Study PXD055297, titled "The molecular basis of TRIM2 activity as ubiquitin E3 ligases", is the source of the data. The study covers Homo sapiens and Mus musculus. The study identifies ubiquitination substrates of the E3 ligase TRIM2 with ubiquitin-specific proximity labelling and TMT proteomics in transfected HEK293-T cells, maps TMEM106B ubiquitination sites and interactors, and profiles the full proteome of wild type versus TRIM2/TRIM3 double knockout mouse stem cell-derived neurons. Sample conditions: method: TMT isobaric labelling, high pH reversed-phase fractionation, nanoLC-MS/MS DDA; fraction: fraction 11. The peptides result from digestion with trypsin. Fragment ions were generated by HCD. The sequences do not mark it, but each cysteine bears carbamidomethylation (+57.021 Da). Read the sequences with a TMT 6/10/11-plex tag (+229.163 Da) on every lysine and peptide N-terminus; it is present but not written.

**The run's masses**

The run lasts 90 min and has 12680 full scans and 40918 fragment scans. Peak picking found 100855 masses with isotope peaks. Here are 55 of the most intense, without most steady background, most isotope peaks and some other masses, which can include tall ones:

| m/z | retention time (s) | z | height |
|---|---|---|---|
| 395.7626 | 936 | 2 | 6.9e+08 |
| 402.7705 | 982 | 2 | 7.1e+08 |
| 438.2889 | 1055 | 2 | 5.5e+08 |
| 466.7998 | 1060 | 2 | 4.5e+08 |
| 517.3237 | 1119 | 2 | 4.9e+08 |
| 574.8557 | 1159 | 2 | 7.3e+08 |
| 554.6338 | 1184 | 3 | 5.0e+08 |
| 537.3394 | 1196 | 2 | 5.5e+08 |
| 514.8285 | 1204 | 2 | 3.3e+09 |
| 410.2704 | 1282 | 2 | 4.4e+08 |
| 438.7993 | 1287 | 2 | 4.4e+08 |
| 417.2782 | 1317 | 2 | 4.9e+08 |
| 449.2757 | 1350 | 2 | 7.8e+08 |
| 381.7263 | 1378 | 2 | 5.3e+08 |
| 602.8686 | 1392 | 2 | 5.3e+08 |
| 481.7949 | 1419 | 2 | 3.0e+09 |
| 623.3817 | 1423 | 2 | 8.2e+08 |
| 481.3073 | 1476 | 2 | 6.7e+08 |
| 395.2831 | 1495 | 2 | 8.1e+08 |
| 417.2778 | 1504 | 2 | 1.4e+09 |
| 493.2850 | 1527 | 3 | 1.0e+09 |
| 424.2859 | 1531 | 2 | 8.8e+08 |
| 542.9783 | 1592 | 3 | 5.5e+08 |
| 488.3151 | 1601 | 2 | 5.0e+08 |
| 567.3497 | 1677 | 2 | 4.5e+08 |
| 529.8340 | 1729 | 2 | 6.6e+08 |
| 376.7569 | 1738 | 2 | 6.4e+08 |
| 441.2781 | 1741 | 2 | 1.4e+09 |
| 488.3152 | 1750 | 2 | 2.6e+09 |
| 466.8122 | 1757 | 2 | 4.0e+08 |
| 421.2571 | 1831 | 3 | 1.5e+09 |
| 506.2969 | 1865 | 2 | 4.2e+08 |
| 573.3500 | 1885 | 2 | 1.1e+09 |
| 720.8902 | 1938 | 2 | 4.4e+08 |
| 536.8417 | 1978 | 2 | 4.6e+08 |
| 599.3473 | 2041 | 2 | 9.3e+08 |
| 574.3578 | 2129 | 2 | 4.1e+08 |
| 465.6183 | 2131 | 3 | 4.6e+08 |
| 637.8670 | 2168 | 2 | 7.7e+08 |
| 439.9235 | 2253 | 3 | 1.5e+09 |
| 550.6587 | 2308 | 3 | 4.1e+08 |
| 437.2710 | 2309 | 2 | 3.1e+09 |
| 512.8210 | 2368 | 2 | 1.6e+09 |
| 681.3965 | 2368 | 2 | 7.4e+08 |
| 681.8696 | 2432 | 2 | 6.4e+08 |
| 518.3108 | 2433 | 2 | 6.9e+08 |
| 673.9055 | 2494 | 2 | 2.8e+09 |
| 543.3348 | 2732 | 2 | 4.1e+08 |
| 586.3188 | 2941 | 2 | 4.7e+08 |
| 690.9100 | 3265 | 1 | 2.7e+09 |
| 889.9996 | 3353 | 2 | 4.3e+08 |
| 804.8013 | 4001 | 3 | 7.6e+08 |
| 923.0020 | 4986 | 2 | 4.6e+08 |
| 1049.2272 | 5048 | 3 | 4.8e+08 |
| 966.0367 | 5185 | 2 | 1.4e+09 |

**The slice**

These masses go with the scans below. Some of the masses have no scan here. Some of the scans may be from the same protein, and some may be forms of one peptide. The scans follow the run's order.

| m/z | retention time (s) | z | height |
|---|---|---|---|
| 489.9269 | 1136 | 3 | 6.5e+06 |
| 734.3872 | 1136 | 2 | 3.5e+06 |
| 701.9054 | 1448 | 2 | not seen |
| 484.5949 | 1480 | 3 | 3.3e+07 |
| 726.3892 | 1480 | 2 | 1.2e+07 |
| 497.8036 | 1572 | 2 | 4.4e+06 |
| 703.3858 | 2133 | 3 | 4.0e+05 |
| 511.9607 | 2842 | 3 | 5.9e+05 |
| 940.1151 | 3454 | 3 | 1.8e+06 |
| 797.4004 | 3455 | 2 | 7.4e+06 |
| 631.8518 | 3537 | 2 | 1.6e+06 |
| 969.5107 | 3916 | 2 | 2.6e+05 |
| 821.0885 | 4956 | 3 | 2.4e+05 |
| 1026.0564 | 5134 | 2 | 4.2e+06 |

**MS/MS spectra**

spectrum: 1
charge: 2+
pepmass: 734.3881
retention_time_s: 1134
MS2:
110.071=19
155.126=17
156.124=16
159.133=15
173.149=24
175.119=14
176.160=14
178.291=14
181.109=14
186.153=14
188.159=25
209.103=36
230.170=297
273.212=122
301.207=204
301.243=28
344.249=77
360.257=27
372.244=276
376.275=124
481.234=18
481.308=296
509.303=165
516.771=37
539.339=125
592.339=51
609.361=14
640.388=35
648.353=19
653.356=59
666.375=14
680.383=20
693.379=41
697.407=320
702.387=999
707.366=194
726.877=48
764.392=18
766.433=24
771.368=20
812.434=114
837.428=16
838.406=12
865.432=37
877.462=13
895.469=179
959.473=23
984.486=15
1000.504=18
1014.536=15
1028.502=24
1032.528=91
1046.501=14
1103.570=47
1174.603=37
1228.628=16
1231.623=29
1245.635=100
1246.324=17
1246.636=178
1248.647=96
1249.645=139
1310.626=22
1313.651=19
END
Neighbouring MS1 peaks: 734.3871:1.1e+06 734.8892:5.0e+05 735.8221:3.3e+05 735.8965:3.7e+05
Sequences that fit:
- AAHM[Oxidation]DGTYK - confident
What each peak is: 110.071 = Imm-H, 230.170 = tag ion, 273.212 = a1, 301.207 = b1, 344.249 = a2, 372.244 = b2, 376.275 = y1, 481.308 = a3, 509.303 = b3, 539.339 = y2, 592.339 = b4-CH4SO, 640.388 = y3, 680.383 = y4-NH3, 697.407 = y4, 702.387 = parent-CH4SO^2, 707.366 = b5-CH4SO, 764.392 = b6-CH4SO, 771.368 = b5, 812.434 = y5, 865.432 = b7-CH4SO, 895.469 = y6-CH4SO, 959.473 = y6, 1028.502 = b8-CH4SO, 1032.528 = y7-CH4SO, 1103.570 = y8-CH4SO

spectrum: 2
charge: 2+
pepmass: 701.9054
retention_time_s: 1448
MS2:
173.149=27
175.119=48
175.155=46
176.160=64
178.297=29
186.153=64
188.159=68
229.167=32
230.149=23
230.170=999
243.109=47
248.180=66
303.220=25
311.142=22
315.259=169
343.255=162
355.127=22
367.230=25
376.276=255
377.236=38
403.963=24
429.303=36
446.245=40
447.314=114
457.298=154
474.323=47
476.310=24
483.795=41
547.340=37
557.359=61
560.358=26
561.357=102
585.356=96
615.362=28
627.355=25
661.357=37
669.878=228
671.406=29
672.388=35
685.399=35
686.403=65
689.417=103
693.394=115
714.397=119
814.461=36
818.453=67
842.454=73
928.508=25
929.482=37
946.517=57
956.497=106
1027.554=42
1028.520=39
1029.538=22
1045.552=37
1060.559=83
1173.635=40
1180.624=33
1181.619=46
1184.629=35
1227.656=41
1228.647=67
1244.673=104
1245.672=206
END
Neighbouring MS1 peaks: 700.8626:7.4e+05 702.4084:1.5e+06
Sequences that fit:
- LNQEQNAK - confident
What each peak is: 230.170 = tag ion, 315.259 = a1, 343.255 = b1, 376.276 = y1, 429.303 = a2, 447.314 = y2, 457.298 = b2, 557.359 = a3, 561.357 = y3, 585.356 = b3, 671.406 = y4-H2O, 672.388 = y4-NH3, 686.403 = a4, 689.417 = y4, 693.394 = parent-NH3^2, 714.397 = b4, 814.461 = a5, 818.453 = y5, 842.454 = b5, 928.508 = y6-H2O, 929.482 = y6-NH3, 946.517 = y6, 956.497 = b6, 1060.559 = y7

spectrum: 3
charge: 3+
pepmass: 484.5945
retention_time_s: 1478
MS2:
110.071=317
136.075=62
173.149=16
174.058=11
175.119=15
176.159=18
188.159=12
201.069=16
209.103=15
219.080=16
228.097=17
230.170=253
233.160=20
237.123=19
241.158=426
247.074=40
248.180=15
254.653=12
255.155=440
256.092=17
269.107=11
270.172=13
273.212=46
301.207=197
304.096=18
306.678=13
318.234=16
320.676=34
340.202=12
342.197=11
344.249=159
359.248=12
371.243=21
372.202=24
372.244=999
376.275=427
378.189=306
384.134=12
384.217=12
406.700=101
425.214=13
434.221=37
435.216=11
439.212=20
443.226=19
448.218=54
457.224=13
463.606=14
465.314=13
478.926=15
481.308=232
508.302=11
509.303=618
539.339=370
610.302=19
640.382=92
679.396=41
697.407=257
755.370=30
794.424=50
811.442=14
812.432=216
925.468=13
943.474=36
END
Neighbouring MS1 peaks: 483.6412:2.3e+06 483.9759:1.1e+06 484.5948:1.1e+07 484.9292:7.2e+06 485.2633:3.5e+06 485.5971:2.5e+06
Relative to scan 1, the neutral mass is about 16.00 Da lighter. Shared peaks include scan 1's b1, b2, b3, y1, y2, y3, y4 and y5. Shifted by that mass: that scan's b5 to 755.370, y6 to 943.474.
Sequences that fit:
- AAHMDGTYK - confident
What each peak is: 110.071 = Imm-H, 136.075 = Imm-Y, 209.103 = int AH, 219.080 = int MD-CO, 230.170 = tag ion, 247.074 = int MD, 255.155 = b3^2, 269.107 = int HM, 270.172 = y2^2, 273.212 = a1, 301.207 = b1, 304.096 = int MDG, 320.676 = b4^2, 340.202 = y4-H2O^2, 344.249 = a2, 359.248 = y1-NH3, 372.244 = b2, 376.275 = y1, 378.189 = b5^2, 384.134 = int HMD, 406.700 = b6^2, 448.218 = b7-H2O^2, 457.224 = b7^2, 481.308 = a3, 509.303 = b3, 539.339 = y2, 640.382 = y3, 679.396 = y4-H2O, 697.407 = y4, 755.370 = b5, 794.424 = y5-H2O, 812.432 = y5, 925.468 = y6-H2O, 943.474 = y6

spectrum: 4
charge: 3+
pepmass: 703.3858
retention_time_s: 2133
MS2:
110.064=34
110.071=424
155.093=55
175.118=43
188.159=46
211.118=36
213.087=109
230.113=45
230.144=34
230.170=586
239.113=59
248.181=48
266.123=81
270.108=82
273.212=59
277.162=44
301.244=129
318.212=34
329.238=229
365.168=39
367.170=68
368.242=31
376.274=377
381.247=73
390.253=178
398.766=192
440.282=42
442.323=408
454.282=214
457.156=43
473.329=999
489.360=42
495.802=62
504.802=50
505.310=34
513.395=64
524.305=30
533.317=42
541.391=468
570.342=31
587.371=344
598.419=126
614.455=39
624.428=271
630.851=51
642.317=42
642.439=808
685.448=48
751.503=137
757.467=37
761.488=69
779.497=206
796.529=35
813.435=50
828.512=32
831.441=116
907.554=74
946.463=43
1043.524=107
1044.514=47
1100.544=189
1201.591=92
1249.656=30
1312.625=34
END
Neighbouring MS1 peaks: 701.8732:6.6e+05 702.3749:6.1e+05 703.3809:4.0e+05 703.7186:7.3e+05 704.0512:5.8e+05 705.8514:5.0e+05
Sequences that fit:
- VLVTHQTGPDEDNPK - confident
What each peak is: 110.071 = Imm-H, 211.118 = int TH-CO, 213.087 = int PD, 230.113 = int QT, 230.170 = tag ion, 239.113 = int TH, 266.123 = int HQ, 270.108 = int GPD, 301.244 = a1, 329.238 = b1, 367.170 = int THQ, 376.274 = y1, 381.247 = b5-H2O^2, 390.253 = b5^2, 442.323 = b2, 454.282 = b6^2, 457.156 = int PDED, 473.329 = y2, 495.802 = b7-H2O^2, 504.802 = b7^2, 513.395 = a3, 524.305 = b8-H2O^2, 533.317 = b8^2, 541.391 = b3, 570.342 = y3-NH3, 587.371 = y3, 624.428 = b4-H2O, 642.439 = b4, 751.503 = a5, 761.488 = b5-H2O, 779.497 = b5, 813.435 = y5-H2O, 831.441 = y5, 907.554 = b6, 946.463 = y6, 1043.524 = y7, 1100.544 = y8, 1201.591 = y9, 1312.625 = y10-NH3

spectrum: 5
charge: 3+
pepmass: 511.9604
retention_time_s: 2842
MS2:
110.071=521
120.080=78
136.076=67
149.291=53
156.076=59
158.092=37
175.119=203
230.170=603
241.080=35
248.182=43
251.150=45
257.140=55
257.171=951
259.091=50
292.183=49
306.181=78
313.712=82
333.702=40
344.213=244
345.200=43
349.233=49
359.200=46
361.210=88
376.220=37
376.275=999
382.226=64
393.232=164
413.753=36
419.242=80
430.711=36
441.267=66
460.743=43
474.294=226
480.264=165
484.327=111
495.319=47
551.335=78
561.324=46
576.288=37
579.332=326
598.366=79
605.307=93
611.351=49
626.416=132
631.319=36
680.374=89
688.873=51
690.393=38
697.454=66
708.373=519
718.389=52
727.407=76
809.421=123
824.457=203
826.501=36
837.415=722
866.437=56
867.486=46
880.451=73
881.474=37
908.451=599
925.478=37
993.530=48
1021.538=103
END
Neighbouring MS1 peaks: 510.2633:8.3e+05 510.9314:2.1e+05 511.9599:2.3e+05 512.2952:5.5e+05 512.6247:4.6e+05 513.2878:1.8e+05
Sequences that fit:
- YSVEEAIHK - confident
What each peak is: 110.071 = Imm-H, 136.076 = Imm-Y, 230.170 = tag ion, 241.080 = int EE-H2O, 251.150 = int IH, 257.171 = y2^2, 259.091 = int EE, 313.712 = y3^2, 349.233 = y4^2, 376.275 = y1, 393.232 = b1, 413.753 = y5^2, 480.264 = b2, 495.319 = y2-H2O, 551.335 = a3, 561.324 = b3-H2O, 579.332 = b3, 626.416 = y3, 697.454 = y4, 708.373 = b4, 809.421 = a5, 826.501 = y5, 837.415 = b5, 908.451 = b6, 1021.538 = b7

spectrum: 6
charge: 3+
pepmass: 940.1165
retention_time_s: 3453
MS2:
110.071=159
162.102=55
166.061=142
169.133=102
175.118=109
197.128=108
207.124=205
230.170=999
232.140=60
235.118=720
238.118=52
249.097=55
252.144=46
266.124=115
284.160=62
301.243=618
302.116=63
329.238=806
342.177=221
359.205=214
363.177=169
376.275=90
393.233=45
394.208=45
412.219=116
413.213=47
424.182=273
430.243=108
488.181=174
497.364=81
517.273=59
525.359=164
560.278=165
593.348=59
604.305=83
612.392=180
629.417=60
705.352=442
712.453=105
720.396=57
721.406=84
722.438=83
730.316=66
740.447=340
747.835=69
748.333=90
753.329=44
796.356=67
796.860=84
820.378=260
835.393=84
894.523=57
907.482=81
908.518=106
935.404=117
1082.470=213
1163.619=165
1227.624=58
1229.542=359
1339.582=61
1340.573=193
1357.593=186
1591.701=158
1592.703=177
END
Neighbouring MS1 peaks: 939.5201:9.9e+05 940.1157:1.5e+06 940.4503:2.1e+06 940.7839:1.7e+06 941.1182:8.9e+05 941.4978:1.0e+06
Sequences that fit:
- VPVSQPGM[Oxidation]ADPHQFFDDTSSAPSR - confident
What each peak is: 110.071 = Imm-H, 169.133 = int PV-CO, 175.118 = y1, 197.128 = int PV, 207.124 = int PH-CO, 230.170 = tag ion, 235.118 = int PH, 266.124 = int HQ, 284.160 = int PVS, 301.243 = a1, 302.116 = int PGM[Oxidation], 329.238 = b1, 342.177 = y3-NH3, 359.205 = y3, 363.177 = int PHQ, 412.219 = int PVSQ, 413.213 = y4-NH3, 430.243 = y4, 488.181 = int PGM[Oxidation]AD, 497.364 = a3, 517.273 = y5, 525.359 = b3, 604.305 = y6, 612.392 = b4, 705.352 = y7, 712.453 = a5, 722.438 = b5-H2O, 740.447 = b5, 747.835 = y13^2, 748.333 = y13^2 isotope, 796.356 = y14^2, 796.860 = y14^2 isotope, 820.378 = y8, 894.523 = b7, 935.404 = y9, 1082.470 = y10, 1163.619 = b10-CH4SO, 1227.624 = b10, 1229.542 = y11, 1339.582 = y12-H2O, 1340.573 = y12-NH3, 1357.593 = y12, 1591.701 = y14, 1592.703 = y14 isotope

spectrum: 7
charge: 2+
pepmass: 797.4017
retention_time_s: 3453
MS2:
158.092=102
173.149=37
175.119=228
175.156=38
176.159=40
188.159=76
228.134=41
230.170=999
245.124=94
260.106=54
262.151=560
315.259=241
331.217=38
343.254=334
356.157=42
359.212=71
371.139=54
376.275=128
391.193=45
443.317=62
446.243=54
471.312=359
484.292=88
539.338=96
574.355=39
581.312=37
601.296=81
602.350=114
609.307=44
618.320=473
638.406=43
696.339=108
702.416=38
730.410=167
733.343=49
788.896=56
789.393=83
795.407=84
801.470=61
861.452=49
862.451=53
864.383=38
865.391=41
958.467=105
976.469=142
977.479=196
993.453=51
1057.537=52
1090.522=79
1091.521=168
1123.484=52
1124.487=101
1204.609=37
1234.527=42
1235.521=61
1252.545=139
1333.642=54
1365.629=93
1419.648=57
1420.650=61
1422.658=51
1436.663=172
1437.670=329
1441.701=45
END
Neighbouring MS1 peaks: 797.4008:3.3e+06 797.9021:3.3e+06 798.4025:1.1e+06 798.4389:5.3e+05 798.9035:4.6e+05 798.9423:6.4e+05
Sequences that fit:
- LQMQMDNLESR - confident
What each peak is: 158.092 = y1-NH3, 175.119 = y1, 228.134 = int NL, 230.170 = tag ion, 245.124 = y2-NH3, 260.106 = int QM, 262.151 = y2, 315.259 = a1, 343.254 = b1, 391.193 = y3, 443.317 = a2, 471.312 = b2, 574.355 = a3, 601.296 = y5-NH3, 602.350 = b3, 618.320 = y5, 702.416 = a4, 730.410 = b4, 733.343 = y6, 861.452 = b5, 862.451 = b5 isotope, 864.383 = y7, 865.391 = y7 isotope, 958.467 = b6-H2O, 976.469 = b6, 1090.522 = b7, 1123.484 = y9, 1234.527 = y10-NH3, 1235.521 = y10-NH3 isotope

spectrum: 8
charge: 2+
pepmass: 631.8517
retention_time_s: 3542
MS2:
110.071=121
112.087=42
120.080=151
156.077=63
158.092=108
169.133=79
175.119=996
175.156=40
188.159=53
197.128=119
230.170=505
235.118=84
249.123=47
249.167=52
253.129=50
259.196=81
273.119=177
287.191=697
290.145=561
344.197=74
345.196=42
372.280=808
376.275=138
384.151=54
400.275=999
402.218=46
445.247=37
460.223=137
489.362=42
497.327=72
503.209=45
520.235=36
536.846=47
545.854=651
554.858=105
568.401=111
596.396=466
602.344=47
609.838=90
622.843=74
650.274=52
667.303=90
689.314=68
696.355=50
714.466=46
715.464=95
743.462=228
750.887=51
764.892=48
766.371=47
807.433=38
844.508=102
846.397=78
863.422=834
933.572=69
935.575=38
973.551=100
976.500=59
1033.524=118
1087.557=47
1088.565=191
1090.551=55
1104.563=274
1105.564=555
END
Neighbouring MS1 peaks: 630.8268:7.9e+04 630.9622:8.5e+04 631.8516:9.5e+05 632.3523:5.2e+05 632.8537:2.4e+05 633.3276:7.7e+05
Sequences that fit:
- GIPVFTEDR - confident
What each peak is: 112.087 = Imm-R-NH3, 120.080 = Imm-F, 158.092 = y1-NH3, 169.133 = int PV-CO, 175.119 = y1, 197.128 = int PV, 230.170 = tag ion, 249.123 = int FT, 259.196 = a1, 273.119 = y2-NH3, 287.191 = b1, 290.145 = y2, 344.197 = int PVF, 372.280 = a2, 400.275 = b2, 497.327 = b3, 503.209 = y4-NH3, 520.235 = y4, 568.401 = a4, 596.396 = b4, 622.843 = parent-H2O^2, 650.274 = y5-NH3, 667.303 = y5, 689.314 = int PVFTED, 715.464 = a5, 743.462 = b5, 766.371 = y6, 844.508 = b6, 846.397 = y7-NH3, 863.422 = y7, 973.551 = b7, 976.500 = y8

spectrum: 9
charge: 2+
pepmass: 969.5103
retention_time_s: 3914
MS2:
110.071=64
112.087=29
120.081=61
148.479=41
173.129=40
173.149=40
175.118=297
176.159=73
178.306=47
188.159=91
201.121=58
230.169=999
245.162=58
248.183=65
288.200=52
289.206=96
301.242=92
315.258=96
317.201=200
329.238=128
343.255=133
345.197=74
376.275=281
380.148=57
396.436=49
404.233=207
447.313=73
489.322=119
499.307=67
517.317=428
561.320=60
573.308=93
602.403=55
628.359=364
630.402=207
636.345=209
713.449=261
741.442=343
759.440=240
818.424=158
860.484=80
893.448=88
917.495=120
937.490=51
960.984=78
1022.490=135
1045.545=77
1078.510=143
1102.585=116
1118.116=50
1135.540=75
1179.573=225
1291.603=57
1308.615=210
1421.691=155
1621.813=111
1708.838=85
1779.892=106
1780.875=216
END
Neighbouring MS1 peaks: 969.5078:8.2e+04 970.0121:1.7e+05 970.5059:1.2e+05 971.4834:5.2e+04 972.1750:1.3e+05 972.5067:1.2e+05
Sequences that fit:
- SSLIETGQGAEGGFSLR - confident
What each peak is: 112.087 = Imm-R-NH3, 120.081 = Imm-F, 173.129 = int SL-CO, 175.118 = y1, 201.121 = int SL, 230.169 = tag ion, 288.200 = y2, 289.206 = a1, 317.201 = b1, 404.233 = b2, 489.322 = a3, 499.307 = b3-H2O, 517.317 = b3, 561.320 = y5-H2O, 602.403 = a4, 630.402 = b4, 636.345 = y6, 741.442 = b5-H2O, 759.440 = b5, 818.424 = y8-H2O, 860.484 = b6, 893.448 = y9, 960.984 = parent-NH3^2, 1078.510 = y11, 1102.585 = b9, 1179.573 = y12, 1291.603 = y13-NH3, 1308.615 = y13, 1421.691 = y14, 1621.813 = y16

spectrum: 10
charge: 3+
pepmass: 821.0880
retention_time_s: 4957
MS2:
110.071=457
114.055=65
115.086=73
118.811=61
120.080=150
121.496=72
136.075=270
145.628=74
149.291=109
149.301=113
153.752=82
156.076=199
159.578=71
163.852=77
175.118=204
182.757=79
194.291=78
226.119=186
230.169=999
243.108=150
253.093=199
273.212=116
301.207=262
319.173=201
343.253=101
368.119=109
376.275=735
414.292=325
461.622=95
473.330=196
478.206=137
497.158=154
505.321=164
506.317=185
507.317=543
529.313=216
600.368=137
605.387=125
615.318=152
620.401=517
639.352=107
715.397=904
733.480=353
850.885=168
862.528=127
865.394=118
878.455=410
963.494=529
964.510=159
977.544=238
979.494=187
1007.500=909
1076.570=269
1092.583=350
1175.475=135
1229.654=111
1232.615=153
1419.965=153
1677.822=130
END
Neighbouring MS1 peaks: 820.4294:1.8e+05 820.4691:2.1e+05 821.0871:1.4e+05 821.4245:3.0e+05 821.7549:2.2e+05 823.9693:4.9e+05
Sequences that fit:
- ALWDYEPQHDDELLMK - confident
What each peak is: 110.071 = Imm-H, 136.075 = Imm-Y, 226.119 = int PQ, 230.169 = tag ion, 253.093 = int HD, 273.212 = a1, 301.207 = b1, 368.119 = int HDD, 376.275 = y1, 414.292 = b2, 478.206 = int PQHD, 507.317 = y2, 600.368 = b3, 615.318 = y8^2, 620.401 = y3, 715.397 = b4, 733.480 = y4, 862.528 = y5, 878.455 = b5, 977.544 = y6, 1007.500 = b6, 1092.583 = y7, 1229.654 = y8, 1232.615 = b8

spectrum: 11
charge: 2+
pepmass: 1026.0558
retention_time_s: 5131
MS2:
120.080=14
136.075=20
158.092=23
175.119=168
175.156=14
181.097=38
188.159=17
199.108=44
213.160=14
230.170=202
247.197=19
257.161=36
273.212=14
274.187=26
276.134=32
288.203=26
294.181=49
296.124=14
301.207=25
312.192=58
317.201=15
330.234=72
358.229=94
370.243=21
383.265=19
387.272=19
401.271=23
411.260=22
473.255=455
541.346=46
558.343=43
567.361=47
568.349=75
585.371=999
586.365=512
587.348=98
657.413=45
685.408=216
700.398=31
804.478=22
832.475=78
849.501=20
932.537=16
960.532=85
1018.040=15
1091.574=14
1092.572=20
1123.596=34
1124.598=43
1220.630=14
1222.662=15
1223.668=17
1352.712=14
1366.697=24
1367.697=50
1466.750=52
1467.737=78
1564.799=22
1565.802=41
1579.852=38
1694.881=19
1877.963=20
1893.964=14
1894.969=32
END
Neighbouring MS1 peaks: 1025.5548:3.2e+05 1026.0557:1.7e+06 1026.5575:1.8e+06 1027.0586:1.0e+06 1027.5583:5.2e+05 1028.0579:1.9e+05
Sequences that fit:
- QDLVFQYVEDPTIVR - confident
What each peak is: 120.080 = Imm-F, 136.075 = Imm-Y, 158.092 = y1-NH3, 175.119 = y1, 181.097 = int PT-H2O, 199.108 = int PT, 213.160 = int LV, 230.170 = tag ion, 257.161 = y2-NH3, 274.187 = y2, 276.134 = int FQ, 294.181 = int PTI-H2O, 312.192 = int PTI, 330.234 = a1, 358.229 = b1, 370.243 = y3-NH3, 387.272 = y3, 411.260 = int PTIV, 473.255 = b2, 558.343 = a3, 567.361 = y5-H2O, 568.349 = y5-NH3, 585.371 = y5, 657.413 = a4, 685.408 = b4, 700.398 = y6, 804.478 = a5, 832.475 = b5, 932.537 = a6, 960.532 = b6, 1091.574 = y9, 1123.596 = b7, 1124.598 = b7 isotope, 1222.662 = b8, 1223.668 = b8 isotope, 1366.697 = y11

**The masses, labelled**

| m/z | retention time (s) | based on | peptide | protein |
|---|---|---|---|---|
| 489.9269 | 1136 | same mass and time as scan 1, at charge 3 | AAHM[Oxidation]DGTYK | Tmed2 |
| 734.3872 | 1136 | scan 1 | AAHM[Oxidation]DGTYK | Tmed2 |
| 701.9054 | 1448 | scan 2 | LNQEQNAK | Tp53bp2 |
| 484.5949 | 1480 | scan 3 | AAHMDGTYK | Tmed2 |
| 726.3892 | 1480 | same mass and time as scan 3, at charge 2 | AAHMDGTYK | Tmed2 |
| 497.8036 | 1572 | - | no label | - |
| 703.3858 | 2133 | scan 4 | VLVTHQTGPDEDNPK | Plxna4 |
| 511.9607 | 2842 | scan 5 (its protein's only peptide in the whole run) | YSVEEAIHK | Snx10 (rests on one peptide) |
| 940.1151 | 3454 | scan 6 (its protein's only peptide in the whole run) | VPVSQPGM[Oxidation]ADPHQFFDDTSSAPSR | Yif1b (rests on one peptide) |
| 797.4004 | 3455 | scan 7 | LQMQMDNLESR | Plxna4 (or a close relative) |
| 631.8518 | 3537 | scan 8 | GIPVFTEDR | Plxna4 |
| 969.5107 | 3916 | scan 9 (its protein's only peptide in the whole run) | SSLIETGQGAEGGFSLR | Rgs3 (rests on one peptide) |
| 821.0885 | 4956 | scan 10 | ALWDYEPQHDDELLMK | Tp53bp2 |
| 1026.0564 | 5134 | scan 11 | QDLVFQYVEDPTIVR | Plxna4 |

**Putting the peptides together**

- Scans 2 and 10: 2 peptides of Apoptosis-stimulating of p53 protein 2 (Tp53bp2, Q8CG79). These scans cover residues 276-283 and 1064-1079 of its 1128 residues.
- Scans 4, 7, 8 and 11: 4 peptides of Plexin-A4 (Plxna4, Q80UG2). These scans cover residues 79-93, 420-428, 1029-1043 and 1273-1283 of its 1893 residues. 1 of the peptides could also come from a close relative.